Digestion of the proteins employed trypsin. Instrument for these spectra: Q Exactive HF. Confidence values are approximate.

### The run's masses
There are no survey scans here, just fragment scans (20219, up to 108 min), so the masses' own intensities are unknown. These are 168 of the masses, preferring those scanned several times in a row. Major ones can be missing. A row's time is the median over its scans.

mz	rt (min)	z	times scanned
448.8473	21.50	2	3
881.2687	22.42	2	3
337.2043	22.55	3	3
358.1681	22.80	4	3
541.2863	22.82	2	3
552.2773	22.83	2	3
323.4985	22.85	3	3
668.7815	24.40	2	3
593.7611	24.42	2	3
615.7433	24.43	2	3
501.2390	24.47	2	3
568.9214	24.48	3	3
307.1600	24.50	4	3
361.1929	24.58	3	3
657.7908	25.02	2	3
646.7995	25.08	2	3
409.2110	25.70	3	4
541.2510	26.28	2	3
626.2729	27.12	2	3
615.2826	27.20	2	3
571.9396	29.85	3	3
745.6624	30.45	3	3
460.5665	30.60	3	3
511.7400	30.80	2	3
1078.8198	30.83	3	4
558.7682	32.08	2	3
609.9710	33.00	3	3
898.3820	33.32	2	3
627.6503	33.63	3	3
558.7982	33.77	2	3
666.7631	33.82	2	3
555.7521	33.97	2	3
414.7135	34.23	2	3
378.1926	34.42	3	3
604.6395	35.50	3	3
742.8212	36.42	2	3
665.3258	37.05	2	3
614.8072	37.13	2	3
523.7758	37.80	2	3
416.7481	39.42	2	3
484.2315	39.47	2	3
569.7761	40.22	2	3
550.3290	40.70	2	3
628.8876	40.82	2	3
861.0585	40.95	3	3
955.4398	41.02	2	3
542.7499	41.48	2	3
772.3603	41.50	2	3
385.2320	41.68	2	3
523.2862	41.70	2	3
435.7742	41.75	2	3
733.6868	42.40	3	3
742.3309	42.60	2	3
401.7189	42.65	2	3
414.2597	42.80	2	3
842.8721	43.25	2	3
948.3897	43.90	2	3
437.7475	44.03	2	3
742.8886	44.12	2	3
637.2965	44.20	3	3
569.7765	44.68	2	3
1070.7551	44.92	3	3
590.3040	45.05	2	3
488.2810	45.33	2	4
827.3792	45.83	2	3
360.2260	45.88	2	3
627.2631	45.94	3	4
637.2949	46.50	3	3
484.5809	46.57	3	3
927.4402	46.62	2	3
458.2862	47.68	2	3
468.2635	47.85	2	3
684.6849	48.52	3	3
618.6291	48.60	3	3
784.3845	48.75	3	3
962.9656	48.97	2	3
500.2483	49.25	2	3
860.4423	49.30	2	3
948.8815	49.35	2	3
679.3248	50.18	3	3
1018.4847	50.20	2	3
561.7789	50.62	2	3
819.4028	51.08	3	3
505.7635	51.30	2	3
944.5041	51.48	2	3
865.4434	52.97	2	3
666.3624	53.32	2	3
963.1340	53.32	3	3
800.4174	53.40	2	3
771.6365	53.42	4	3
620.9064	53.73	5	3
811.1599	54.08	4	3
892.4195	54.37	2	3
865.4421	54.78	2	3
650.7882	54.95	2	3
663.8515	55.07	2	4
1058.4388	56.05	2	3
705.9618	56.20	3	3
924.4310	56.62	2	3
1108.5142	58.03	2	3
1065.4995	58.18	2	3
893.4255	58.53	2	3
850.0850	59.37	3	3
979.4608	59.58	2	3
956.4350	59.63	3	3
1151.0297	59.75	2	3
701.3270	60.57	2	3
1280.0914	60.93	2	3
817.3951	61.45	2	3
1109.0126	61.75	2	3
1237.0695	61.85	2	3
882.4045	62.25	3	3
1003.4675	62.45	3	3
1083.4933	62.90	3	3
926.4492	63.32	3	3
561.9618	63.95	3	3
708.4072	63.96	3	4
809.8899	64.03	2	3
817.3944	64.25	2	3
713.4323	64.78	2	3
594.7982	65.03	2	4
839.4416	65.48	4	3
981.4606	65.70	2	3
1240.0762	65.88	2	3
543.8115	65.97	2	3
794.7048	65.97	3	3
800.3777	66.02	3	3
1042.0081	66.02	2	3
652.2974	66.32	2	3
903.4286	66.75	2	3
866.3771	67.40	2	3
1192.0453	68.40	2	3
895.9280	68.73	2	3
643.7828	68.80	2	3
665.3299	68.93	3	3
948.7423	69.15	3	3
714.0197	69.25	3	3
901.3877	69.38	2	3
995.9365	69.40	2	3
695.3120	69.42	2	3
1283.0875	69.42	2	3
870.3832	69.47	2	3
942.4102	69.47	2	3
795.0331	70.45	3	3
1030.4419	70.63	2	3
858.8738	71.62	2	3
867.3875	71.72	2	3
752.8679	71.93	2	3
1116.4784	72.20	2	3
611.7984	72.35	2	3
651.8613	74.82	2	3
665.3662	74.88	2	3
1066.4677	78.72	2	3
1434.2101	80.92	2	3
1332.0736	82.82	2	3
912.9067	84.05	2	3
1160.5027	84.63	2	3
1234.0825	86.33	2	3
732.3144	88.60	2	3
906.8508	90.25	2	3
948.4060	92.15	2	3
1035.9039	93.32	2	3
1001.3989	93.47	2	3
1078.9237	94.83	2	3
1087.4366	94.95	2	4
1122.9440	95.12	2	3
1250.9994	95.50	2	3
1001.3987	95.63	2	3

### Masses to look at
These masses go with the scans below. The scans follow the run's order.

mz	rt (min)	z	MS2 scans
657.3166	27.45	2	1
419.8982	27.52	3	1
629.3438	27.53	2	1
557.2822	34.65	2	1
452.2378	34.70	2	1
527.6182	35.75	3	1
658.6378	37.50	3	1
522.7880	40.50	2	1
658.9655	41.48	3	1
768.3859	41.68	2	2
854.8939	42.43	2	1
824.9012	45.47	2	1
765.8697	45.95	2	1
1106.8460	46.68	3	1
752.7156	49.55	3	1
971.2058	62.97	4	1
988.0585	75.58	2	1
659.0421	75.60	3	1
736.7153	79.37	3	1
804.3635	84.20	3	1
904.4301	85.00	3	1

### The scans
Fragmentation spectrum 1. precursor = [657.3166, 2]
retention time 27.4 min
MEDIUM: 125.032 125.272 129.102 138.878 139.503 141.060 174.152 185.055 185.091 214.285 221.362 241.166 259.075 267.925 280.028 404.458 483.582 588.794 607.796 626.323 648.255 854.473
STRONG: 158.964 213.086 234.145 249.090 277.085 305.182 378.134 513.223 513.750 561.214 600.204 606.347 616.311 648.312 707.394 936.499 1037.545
Peptide call: M(ox)ETTQTSTIASK
P(correct): 99%
Assignments: 234.15 = y2, 305.18 = y3, 606.35 = y6, 707.39 = y7, 936.50 = y9, 1037.55 = y10, 277.09 = b2, 378.13 = b3, 129.10 = y1-H2O, 213.09 = b2-CH4SO, 259.08 = b2-H2O, 249.09 = a2, 648.31 = precursor-H2O++

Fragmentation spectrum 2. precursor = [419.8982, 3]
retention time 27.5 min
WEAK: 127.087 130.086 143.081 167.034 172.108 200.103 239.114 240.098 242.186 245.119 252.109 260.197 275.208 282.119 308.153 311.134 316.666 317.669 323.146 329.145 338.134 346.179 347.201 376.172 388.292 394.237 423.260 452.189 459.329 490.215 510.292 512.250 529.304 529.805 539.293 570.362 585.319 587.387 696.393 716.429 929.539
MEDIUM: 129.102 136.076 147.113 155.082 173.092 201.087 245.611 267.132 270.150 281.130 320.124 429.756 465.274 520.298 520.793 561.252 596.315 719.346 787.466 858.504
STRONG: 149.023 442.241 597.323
Peptide call: AEQAAAEQALKK
P(correct): 99%
Assignments: 147.11 = y1, 275.21 = y2, 388.29 = y3, 459.33 = y4, 587.39 = y5, 716.43 = y6, 787.47 = y7, 394.24 = y7++, 858.50 = y8, 429.76 = y8++, 929.54 = y9, 465.27 = y9++, 529.30 = y10++, 201.09 = b2, 329.15 = b3, 129.10 = y1-H2O, 130.09 = y1-NH3, 570.36 = y5-NH3, 520.30 = y10-H2O++, 520.79 = y10-NH3++, 311.13 = b3-H2O, 173.09 = a2, 529.81 = y10++ M+1

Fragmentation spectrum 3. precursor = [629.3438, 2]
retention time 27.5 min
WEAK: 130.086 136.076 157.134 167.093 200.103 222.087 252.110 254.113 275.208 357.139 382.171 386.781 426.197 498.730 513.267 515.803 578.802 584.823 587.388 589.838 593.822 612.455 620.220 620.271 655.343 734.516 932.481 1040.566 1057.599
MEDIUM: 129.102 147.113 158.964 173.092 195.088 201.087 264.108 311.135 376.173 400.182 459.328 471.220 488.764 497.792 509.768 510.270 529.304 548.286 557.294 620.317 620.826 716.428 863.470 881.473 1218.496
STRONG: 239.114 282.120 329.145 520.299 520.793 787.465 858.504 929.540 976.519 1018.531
Same neutral mass as scan 2, in a different charge state and at about the same time. Recurring here: that scan's y2, y4, y5, y6, y7, y8, y9 and y10++.
Peptide call: AEQAAAEQALKK
P(correct): 99%
Assignments: 147.11 = y1, 275.21 = y2, 459.33 = y4, 587.39 = y5, 716.43 = y6, 787.47 = y7, 858.50 = y8, 929.54 = y9, 1057.60 = y10, 529.30 = y10++, 593.82 = y11++, 201.09 = b2, 329.15 = b3, 400.18 = b4, 471.22 = b5, 129.10 = y1-H2O, 130.09 = y1-NH3, 1040.57 = y10-NH3, 520.30 = y10-H2O++, 520.79 = y10-NH3++, 584.82 = y11-H2O++, 311.14 = b3-H2O, 382.17 = b4-H2O, 173.09 = a2, 620.83 = precursor-NH3++, 200.10 = internal QA

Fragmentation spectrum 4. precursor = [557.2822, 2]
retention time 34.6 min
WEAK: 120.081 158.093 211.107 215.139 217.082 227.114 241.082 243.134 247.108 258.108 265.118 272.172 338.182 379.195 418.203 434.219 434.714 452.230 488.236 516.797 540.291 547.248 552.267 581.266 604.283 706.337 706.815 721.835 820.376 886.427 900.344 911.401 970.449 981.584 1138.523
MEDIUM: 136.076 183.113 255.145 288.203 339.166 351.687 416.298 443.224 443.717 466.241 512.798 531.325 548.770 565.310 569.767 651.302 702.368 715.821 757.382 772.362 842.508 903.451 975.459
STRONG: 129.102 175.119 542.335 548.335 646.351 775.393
Peptide call: (pyro)-QVQEDDKLR
P(correct): 99%
Assignments: 175.12 = y1, 288.20 = y2, 416.30 = y3, 531.33 = y4, 646.35 = y5, 775.39 = y6, 903.45 = y7, 452.23 = y7++, 211.11 = b2, 339.17 = b3, 158.09 = y1-NH3, 757.38 = y6-H2O, 379.20 = y6-H2O++, 886.43 = y7-NH3, 443.22 = y7-H2O++, 443.72 = y7-NH3++, 183.11 = a2, 548.77 = precursor-NH3++

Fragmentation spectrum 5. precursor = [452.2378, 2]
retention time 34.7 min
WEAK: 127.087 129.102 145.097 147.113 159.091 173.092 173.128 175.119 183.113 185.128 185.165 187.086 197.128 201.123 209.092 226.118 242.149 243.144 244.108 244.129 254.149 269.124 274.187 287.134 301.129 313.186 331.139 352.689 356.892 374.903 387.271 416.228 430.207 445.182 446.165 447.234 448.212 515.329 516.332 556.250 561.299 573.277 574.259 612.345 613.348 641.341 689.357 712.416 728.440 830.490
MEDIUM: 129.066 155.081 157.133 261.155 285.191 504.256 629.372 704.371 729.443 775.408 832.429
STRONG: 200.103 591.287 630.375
Peptide call: AGAISGWNK
P(correct): 99%
Assignments: 147.11 = y1, 261.16 = y2, 447.23 = y3, 504.26 = y4, 591.29 = y5, 704.37 = y6, 352.69 = y6++, 775.41 = y7, 832.43 = y8, 129.07 = b2, 200.10 = b3, 313.19 = b4, 129.10 = y1-H2O, 243.14 = y2-H2O, 244.13 = y2-NH3, 430.21 = y3-NH3, 573.28 = y5-H2O, 574.26 = y5-NH3, 285.19 = a4, 157.13 = internal AI-CO, 173.13 = internal IS-CO, 183.11 = internal IS-H2O, 185.13 = internal AI, 201.12 = internal IS, 242.15 = internal GAI, 244.11 = internal GW, 301.13 = internal WN, 331.14 = internal SGW, 445.18 = internal SGWN, 159.09 = immonium W

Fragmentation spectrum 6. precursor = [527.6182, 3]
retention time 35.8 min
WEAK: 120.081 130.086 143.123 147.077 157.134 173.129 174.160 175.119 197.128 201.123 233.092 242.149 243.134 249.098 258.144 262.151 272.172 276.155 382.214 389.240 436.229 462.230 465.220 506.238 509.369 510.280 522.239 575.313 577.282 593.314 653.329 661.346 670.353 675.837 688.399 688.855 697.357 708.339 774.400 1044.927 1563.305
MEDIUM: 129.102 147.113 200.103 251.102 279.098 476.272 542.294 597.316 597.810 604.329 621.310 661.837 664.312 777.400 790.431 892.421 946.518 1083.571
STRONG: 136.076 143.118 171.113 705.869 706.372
Peptide call: GLAQQHGVSVQSIEK
P(correct): 99%
Assignments: 147.11 = y1, 276.16 = y2, 389.24 = y3, 476.27 = y4, 604.33 = y5, 790.43 = y7, 946.52 = y9, 1083.57 = y10, 542.29 = y10++, 670.35 = y12++, 705.87 = y13++, 171.11 = b2, 242.15 = b3, 129.10 = y1-H2O, 130.09 = y1-NH3, 258.14 = y2-H2O, 597.32 = y11-H2O++, 597.81 = y11-NH3++, 661.35 = y12-H2O++, 661.84 = y12-NH3++, 697.36 = y13-NH3++, 143.12 = a2, 173.13 = internal SI-CO, 200.10 = internal AQ, 201.12 = internal SI, 243.13 = internal IE, 465.22 = internal AQQH, 706.37 = y13++ M+1

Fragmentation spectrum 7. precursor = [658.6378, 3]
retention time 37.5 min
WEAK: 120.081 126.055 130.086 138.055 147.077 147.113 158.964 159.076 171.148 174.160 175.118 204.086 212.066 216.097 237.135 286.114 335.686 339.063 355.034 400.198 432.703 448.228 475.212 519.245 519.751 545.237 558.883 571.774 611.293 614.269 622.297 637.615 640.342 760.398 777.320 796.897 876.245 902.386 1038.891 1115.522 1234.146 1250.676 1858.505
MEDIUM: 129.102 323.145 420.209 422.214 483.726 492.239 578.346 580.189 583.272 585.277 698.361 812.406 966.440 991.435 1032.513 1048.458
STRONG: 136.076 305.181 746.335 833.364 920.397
Peptide call: GQHVYLNNGASSYYDGTK
P(correct): 99%
Assignments: 147.11 = y1, 305.18 = y3, 420.21 = y4, 583.27 = y5, 746.34 = y6, 833.36 = y7, 920.40 = y8, 991.44 = y9, 1048.46 = y10, 323.15 = b3, 422.21 = b4, 585.28 = b5, 698.36 = b6, 812.41 = b7, 492.24 = b9++, 129.10 = y1-H2O, 130.09 = y1-NH3, 902.39 = y8-H2O, 966.44 = b9-NH3, 483.73 = b9-NH3++, 519.25 = b10-NH3++, 159.08 = internal AS, 216.10 = internal GAS, 237.14 = internal HV, 286.11 = internal NNG, 400.20 = internal HVY, 136.08 = immonium Y, 519.75 = b10-NH3++ M+1

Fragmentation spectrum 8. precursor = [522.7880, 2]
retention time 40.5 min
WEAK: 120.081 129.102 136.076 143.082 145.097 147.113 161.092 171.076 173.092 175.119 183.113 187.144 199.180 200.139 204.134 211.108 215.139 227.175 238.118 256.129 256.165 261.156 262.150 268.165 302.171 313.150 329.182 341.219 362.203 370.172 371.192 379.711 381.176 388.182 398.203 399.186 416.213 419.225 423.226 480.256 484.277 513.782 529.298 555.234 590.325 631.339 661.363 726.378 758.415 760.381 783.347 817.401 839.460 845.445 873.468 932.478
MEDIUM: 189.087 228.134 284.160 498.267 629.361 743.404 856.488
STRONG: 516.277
Peptide call: STLNIPGTGGK
P(correct): 99%
Assignments: 147.11 = y1, 204.13 = y2, 261.16 = y3, 362.20 = y4, 419.23 = y5, 516.28 = y6, 629.36 = y7, 743.40 = y8, 856.49 = y9, 189.09 = b2, 302.17 = b3, 416.21 = b4, 529.30 = b5, 129.10 = y1-H2O, 498.27 = y6-H2O, 726.38 = y8-NH3, 839.46 = y9-NH3, 171.08 = b2-H2O, 284.16 = b3-H2O, 398.20 = b4-H2O, 399.19 = b4-NH3, 161.09 = a2, 513.78 = precursor-H2O++, 187.14 = internal TL-CO, 200.14 = internal LN-CO, 215.14 = internal TL, 228.13 = internal LN, 238.12 = internal PGT-H2O, 256.13 = internal PGT, 268.17 = internal IPG, 313.15 = internal PGTG, 329.18 = internal TLN, 341.22 = internal LNI, 370.17 = internal PGTGG

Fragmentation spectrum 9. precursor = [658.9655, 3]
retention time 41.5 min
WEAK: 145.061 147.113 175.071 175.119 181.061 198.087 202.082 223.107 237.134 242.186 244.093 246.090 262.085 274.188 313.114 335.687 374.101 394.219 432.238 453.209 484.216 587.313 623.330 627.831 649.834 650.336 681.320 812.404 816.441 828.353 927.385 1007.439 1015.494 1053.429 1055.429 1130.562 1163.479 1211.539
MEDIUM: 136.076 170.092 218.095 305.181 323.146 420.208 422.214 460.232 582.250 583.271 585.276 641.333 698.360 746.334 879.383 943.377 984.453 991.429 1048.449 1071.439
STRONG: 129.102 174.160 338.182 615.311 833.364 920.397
Compared with scan 7, the neutral mass is about 0.98 Da heavier. Recurring here: scan 7's y3, y4, y5, y6, y7, y8, y9 and y10.
Peptide call: GQHVYLNN(deam)GASSYYDGTK
P(correct): 90%
Assignments: 147.11 = y1, 305.18 = y3, 420.21 = y4, 583.27 = y5, 746.33 = y6, 833.36 = y7, 920.40 = y8, 991.43 = y9, 1048.45 = y10, 1163.48 = y11, 582.25 = y11++, 323.15 = b3, 422.21 = b4, 585.28 = b5, 698.36 = b6, 812.40 = b7, 984.45 = b9, 129.10 = y1-H2O, 484.22 = b9-NH3++, 1211.54 = b12-H2O, 394.22 = a4, 175.07 = internal SS, 237.13 = internal HV, 244.09 = internal N(deam)GA, 136.08 = immonium Y

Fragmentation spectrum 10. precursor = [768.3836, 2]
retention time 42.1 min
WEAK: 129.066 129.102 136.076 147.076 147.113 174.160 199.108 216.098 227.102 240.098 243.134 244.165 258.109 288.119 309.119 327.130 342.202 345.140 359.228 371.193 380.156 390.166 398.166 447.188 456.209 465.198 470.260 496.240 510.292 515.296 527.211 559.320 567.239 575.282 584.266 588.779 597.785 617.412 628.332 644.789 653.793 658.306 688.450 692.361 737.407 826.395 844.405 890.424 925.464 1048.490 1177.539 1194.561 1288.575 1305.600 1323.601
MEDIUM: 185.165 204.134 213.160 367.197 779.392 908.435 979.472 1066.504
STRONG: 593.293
Peptide call: VLEQSAESVPEYGK
P(correct): 99%
Assignments: 147.11 = y1, 204.13 = y2, 367.20 = y3, 496.24 = y4, 593.29 = y5, 692.36 = y6, 779.39 = y7, 908.44 = y8, 979.47 = y9, 1066.50 = y10, 1194.56 = y11, 597.79 = y11++, 1323.60 = y12, 213.16 = b2, 342.20 = b3, 470.26 = b4, 628.33 = b6, 844.41 = b8, 129.10 = y1-H2O, 575.28 = y5-H2O, 890.42 = y8-H2O, 1048.49 = y10-H2O, 1177.54 = y11-NH3, 588.78 = y11-H2O++, 1305.60 = y12-H2O, 653.79 = y12-NH3++, 826.40 = b8-H2O, 925.46 = b9-H2O, 185.17 = a2, 199.11 = internal PE-CO, 216.10 = internal QS, 227.10 = internal PE, 240.10 = internal EQ-H2O, 243.13 = internal LE, 258.11 = internal EQ, 288.12 = internal SAE, 327.13 = internal EQS-H2O, 345.14 = internal EQS, 371.19 = internal LEQ, 390.17 = internal PEY, 447.19 = internal PEYG, 136.08 = immonium Y

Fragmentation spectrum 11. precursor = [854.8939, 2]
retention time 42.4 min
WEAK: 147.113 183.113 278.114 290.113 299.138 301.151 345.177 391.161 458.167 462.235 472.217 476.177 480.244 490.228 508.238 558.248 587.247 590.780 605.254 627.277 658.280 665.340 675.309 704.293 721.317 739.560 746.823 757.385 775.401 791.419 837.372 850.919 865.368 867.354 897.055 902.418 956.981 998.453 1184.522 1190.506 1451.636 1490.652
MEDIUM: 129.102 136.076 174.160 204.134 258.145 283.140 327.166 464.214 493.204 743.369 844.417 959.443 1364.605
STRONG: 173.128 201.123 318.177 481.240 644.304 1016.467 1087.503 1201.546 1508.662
Peptide call: TVGSYNAGDTVYYNGK
P(correct): 99%
Assignments: 147.11 = y1, 204.13 = y2, 318.18 = y3, 481.24 = y4, 644.30 = y5, 743.37 = y6, 844.42 = y7, 959.44 = y8, 1016.47 = y9, 1087.50 = y10, 1201.55 = y11, 1364.61 = y12, 1451.64 = y13, 1508.66 = y14, 201.12 = b2, 258.15 = b3, 345.18 = b4, 508.24 = b5, 865.37 = b9, 129.10 = y1-H2O, 301.15 = y3-NH3, 464.21 = y4-NH3, 627.28 = y5-NH3, 998.45 = y9-H2O, 1184.52 = y11-NH3, 1490.65 = y14-H2O, 183.11 = b2-H2O, 327.17 = b4-H2O, 490.23 = b5-H2O, 605.25 = b6-NH3, 675.31 = b7-H2O, 173.13 = a2, 480.24 = a5, 837.37 = a9, 278.11 = internal YN, 136.08 = immonium Y

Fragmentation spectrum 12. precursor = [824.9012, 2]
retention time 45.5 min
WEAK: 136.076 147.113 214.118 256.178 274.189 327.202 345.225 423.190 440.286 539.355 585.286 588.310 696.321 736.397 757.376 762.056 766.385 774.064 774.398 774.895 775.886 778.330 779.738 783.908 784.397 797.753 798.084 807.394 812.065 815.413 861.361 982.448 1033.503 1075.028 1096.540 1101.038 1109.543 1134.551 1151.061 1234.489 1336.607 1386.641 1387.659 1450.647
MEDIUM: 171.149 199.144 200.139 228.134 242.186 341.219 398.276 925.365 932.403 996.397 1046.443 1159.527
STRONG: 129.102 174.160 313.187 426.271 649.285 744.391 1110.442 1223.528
Peptide call: VVNIINAM(ox)EPEM(ox)EK
P(correct): 99%
Assignments: 147.11 = y1, 423.19 = y3, 649.29 = y5, 778.33 = y6, 925.37 = y7, 996.40 = y8, 1110.44 = y9, 1223.53 = y10, 1336.61 = y11, 1450.65 = y12, 199.14 = b2, 313.19 = b3, 426.27 = b4, 539.36 = b5, 129.10 = y1-H2O, 585.29 = y5-CH4SO, 861.36 = y7-CH4SO, 932.40 = y8-CH4SO, 1046.44 = y9-CH4SO, 1159.53 = y10-CH4SO, 171.15 = a2, 398.28 = a4, 327.20 = internal VNI, 341.22 = internal NII, 440.29 = internal VNII

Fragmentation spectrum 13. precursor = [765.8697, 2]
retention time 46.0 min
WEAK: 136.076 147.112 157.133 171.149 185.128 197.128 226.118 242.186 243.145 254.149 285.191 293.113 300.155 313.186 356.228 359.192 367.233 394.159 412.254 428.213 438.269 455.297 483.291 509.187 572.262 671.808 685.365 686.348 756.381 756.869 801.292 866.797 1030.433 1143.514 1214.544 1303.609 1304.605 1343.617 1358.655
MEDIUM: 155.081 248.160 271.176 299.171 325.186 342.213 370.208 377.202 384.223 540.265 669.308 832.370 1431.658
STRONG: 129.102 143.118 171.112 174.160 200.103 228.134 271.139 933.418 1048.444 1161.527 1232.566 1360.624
Peptide call: VAGAALDTYEYETK
P(correct): 99%
Assignments: 147.11 = y1, 248.16 = y2, 377.20 = y3, 540.27 = y4, 669.31 = y5, 832.37 = y6, 933.42 = y7, 1048.44 = y8, 1161.53 = y9, 1232.57 = y10, 1303.61 = y11, 1360.62 = y12, 1431.66 = y13, 171.11 = b2, 228.13 = b3, 299.17 = b4, 370.21 = b5, 483.29 = b6, 129.10 = y1-H2O, 359.19 = y3-H2O, 1030.43 = y8-H2O, 1143.51 = y9-H2O, 572.26 = y9-H2O++, 1214.54 = y10-H2O, 671.81 = y12-H2O++, 143.12 = a2, 271.18 = a4, 342.21 = a5, 455.30 = a6, 756.87 = precursor-H2O++, 157.13 = internal AL-CO, 185.13 = internal AL, 200.10 = internal AGA, 271.14 = internal AGAA, 293.11 = internal YE, 300.16 = internal ALD, 313.19 = internal GAAL, 394.16 = internal TYE, 509.19 = internal DTYE, 136.08 = immonium Y, 1304.61 = y11 M+1

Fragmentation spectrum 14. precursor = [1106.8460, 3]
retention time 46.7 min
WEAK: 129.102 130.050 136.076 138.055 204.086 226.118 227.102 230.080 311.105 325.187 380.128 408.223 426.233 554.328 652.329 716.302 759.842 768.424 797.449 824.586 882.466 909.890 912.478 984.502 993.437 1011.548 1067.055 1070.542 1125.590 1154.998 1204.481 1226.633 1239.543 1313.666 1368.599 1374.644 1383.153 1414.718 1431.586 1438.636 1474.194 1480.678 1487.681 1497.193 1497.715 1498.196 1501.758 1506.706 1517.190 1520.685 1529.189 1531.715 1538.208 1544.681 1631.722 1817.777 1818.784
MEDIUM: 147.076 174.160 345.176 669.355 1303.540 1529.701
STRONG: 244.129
Peptide call: YM(ox)SYSGAQHYVQISGESTSTNVDKPQVTPQ
P(correct): 99%
Assignments: 147.08 = y1, 244.13 = y2, 345.18 = y3, 669.36 = y6, 797.45 = y7, 912.48 = y8, 1011.55 = y9, 1125.59 = y10, 1226.63 = y11, 1313.67 = y12, 1414.72 = y13, 1501.76 = y14, 311.11 = b2, 1204.48 = b10, 1303.54 = b11, 1431.59 = b12, 716.30 = b12++, 1544.68 = b13, 1631.72 = b14, 1817.78 = b16, 1487.68 = b27++, 1538.21 = b28++, 130.05 = y1-NH3, 226.12 = y2-H2O, 227.10 = y2-NH3, 426.23 = y4-H2O, 652.33 = y6-NH3, 380.13 = b3-H2O, 1239.54 = b11-CH4SO, 1480.68 = b13-CH4SO, 1529.19 = b28-H2O++, 1529.70 = b28-NH3++, 325.19 = internal PQV, 136.08 = immonium Y, 1818.78 = b16 M+1

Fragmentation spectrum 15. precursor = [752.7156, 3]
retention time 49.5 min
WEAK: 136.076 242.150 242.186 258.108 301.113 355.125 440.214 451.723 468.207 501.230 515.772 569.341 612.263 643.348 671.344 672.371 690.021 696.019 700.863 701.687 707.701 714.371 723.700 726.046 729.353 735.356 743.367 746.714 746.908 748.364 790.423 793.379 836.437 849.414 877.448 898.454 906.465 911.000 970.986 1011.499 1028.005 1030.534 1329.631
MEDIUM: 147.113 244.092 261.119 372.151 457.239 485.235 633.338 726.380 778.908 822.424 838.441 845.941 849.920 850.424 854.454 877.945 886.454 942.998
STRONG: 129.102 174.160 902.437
Peptide call: AGDQIQSGVDAAIKPGN(deam)TLPM(ox)R
P(correct): 98%
Assignments: 633.34 = y5, 748.36 = y6, 902.44 = y8, 451.72 = y8++, 1030.53 = y9, 515.77 = y9++, 643.35 = y12++, 700.86 = y13++, 778.91 = y15++, 822.42 = y16++, 886.45 = y17++, 943.00 = y18++, 244.09 = b3, 372.15 = b4, 485.24 = b5, 726.38 = b15++, 569.34 = y5-CH4SO, 838.44 = y8-CH4SO, 746.91 = y15-CH4SO++, 790.42 = y16-CH4SO++, 854.45 = y17-CH4SO++, 877.45 = y17-H2O++, 877.95 = y17-NH3++, 911.00 = y18-CH4SO++, 355.13 = b4-NH3, 468.21 = b5-NH3, 457.24 = a5, 746.71 = precursor-H2O+++, 258.11 = internal DAA, 301.11 = internal GDQ

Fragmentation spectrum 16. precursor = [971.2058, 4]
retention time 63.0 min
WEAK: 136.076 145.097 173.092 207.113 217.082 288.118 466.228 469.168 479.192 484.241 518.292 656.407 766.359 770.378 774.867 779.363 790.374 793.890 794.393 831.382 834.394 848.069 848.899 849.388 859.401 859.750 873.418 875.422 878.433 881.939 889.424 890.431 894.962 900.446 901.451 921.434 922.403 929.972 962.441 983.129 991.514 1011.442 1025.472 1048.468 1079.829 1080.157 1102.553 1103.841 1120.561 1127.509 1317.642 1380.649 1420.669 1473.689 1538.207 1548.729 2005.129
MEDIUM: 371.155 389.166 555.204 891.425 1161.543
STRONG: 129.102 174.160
Peptide call: TADTIAAYENAGYQLYRDDYPTAGVIYDHDGSVQK picked at isotope +1
P(correct): 75%
Other possibilities: TADTIAAYEN(deam)AGYQLYRDDYPTAGVIYDHDGSVQK - 10%
Assignments, taking the likeliest candidate: 518.29 = y5, 770.38 = y7, 1048.47 = y9, 1161.54 = y10, 1317.64 = y12, 793.89 = y15++, 875.42 = y16++, 1380.65 = y24++, 1025.47 = y27+++, 1079.83 = y28+++, 173.09 = b2, 288.12 = b3, 389.17 = b4, 129.10 = y1-H2O, 371.16 = b4-H2O, 484.24 = b5-H2O, 145.10 = a2, 136.08 = immonium Y, 794.39 = y15++ M+1, 1080.16 = y28+++ M+1

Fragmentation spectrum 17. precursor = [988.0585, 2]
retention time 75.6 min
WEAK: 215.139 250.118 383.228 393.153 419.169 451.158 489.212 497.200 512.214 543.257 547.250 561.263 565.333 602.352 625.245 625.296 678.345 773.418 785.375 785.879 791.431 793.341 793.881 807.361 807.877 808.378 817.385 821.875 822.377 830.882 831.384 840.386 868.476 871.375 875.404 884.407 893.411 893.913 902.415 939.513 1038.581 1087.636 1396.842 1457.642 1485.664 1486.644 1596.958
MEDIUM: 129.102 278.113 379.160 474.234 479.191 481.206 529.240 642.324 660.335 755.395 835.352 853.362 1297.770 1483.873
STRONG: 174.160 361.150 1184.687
Peptide call: NYTISVIPGTLTIGDIAVK
P(correct): 90%
Assignments: 602.35 = y6, 1087.64 = y11, 1184.69 = y12, 1297.77 = y13, 1396.84 = y14, 1483.87 = y15, 1596.96 = y16, 278.11 = b2, 379.16 = b3, 678.35 = b6, 791.43 = b7, 129.10 = y1-H2O, 361.15 = b3-H2O, 474.23 = b4-H2O, 561.26 = b5-H2O, 660.34 = b6-H2O, 773.42 = b7-H2O, 250.12 = a2, 215.14 = internal TI

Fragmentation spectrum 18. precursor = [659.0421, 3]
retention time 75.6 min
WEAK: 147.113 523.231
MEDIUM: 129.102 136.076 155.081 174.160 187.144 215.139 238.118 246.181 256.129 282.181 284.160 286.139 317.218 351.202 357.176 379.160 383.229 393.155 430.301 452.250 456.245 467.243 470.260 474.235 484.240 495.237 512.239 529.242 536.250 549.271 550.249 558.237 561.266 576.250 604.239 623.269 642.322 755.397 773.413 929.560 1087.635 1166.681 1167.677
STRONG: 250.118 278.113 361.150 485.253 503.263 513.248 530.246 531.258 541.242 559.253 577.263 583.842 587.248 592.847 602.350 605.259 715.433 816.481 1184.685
The same neutral mass as scan 17, at another charge and at about the same time. The peaks in common include scan 17's b2, b3, y6, y11 and y12.
Peptide call: NYTISVIPGTLTIGDIAVK
P(correct): 99%
Assignments: 147.11 = y1, 246.18 = y2, 317.22 = y3, 430.30 = y4, 602.35 = y6, 715.43 = y7, 816.48 = y8, 929.56 = y9, 1087.64 = y11, 1184.69 = y12, 592.85 = y12++, 278.11 = b2, 379.16 = b3, 129.10 = y1-H2O, 1166.68 = y12-H2O, 583.84 = y12-H2O++, 361.15 = b3-H2O, 474.24 = b4-H2O, 561.27 = b5-H2O, 773.41 = b7-H2O, 250.12 = a2, 238.12 = internal PGT-H2O, 256.13 = internal PGT, 286.14 = internal IGD, 357.18 = internal GDIA, 470.26 = internal PGTLT, 136.08 = immonium Y, 1167.68 = y12-H2O M+1

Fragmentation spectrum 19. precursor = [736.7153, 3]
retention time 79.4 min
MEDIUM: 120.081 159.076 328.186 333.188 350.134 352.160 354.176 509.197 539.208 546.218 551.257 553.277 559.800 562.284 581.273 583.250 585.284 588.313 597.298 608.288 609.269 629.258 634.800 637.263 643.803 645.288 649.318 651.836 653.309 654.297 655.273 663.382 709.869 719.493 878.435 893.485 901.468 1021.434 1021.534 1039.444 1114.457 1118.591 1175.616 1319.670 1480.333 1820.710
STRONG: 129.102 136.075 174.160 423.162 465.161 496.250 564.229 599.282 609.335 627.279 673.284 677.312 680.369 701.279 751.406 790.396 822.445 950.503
Peptide call: DAYDVLIVGSGPAGAAAAIYSAR
P(correct): 99%
Assignments: 333.19 = y3, 496.25 = y4, 609.34 = y5, 680.37 = y6, 751.41 = y7, 822.45 = y8, 893.49 = y9, 950.50 = y10, 1021.53 = y11, 1118.59 = y12, 559.80 = y12++, 1175.62 = y13, 588.31 = y13++, 1319.67 = y15, 709.87 = y16++, 350.13 = b3, 465.16 = b4, 564.23 = b5, 677.31 = b6, 790.40 = b7, 546.22 = b5-H2O, 159.08 = a2, 649.32 = a6, 328.19 = internal DVL, 136.08 = immonium Y

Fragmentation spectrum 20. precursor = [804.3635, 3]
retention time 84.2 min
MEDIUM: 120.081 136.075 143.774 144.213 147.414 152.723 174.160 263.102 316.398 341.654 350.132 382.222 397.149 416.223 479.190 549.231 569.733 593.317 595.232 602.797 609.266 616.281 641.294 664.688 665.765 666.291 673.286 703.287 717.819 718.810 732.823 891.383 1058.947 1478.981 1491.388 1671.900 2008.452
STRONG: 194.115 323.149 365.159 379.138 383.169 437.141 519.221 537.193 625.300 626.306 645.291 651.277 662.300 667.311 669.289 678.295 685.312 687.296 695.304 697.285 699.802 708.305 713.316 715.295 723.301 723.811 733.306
Peptide call: unidentified

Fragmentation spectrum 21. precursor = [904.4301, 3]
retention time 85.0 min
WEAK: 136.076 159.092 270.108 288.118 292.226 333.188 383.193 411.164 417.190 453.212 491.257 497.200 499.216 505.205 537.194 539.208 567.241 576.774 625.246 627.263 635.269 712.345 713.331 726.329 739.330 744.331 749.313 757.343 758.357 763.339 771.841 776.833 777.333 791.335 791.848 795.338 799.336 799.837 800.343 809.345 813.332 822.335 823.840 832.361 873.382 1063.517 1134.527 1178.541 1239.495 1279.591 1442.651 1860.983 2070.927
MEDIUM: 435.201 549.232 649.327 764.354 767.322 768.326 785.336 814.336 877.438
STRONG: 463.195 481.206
Peptide call: DATIDEVEPTVVYTDWLDGTSATGR
P(correct): 99%
Assignments: 333.19 = y3, 491.26 = y5, 649.33 = y7, 764.35 = y8, 877.44 = y9, 1063.52 = y10, 1178.54 = y11, 1279.59 = y12, 1442.65 = y13, 288.12 = b3, 873.38 = b8, 270.11 = b3-H2O, 383.19 = b4-H2O, 627.26 = b6-H2O, 726.33 = b7-H2O, 136.08 = immonium Y, 159.09 = immonium W

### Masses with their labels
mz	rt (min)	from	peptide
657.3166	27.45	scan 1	M(ox)ETTQTSTIASK
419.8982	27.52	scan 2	AEQAAAEQALKK
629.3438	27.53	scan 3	AEQAAAEQALKK
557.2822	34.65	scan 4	(pyro)-QVQEDDKLR
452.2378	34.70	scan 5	AGAISGWNK
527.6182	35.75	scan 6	GLAQQHGVSVQSIEK
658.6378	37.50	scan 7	GQHVYLNNGASSYYDGTK
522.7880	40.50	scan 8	STLNIPGTGGK
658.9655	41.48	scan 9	GQHVYLNN(deam)GASSYYDGTK
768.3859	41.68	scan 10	VLEQSAESVPEYGK
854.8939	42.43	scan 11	TVGSYNAGDTVYYNGK
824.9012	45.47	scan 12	VVNIINAM(ox)EPEM(ox)EK
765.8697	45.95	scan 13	VAGAALDTYEYETK
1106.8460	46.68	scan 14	YM(ox)SYSGAQHYVQISGESTSTNVDKPQVTPQ
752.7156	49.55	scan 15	AGDQIQSGVDAAIKPGN(deam)TLPM(ox)R
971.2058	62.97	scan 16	TADTIAAYENAGYQLYRDDYPTAGVIYDHDGSVQK picked at isotope +1 (uncertain)
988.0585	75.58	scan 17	NYTISVIPGTLTIGDIAVK
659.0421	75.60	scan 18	NYTISVIPGTLTIGDIAVK
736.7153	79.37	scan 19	DAYDVLIVGSGPAGAAAAIYSAR
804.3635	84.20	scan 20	no label
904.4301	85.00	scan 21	DATIDEVEPTVVYTDWLDGTSATGR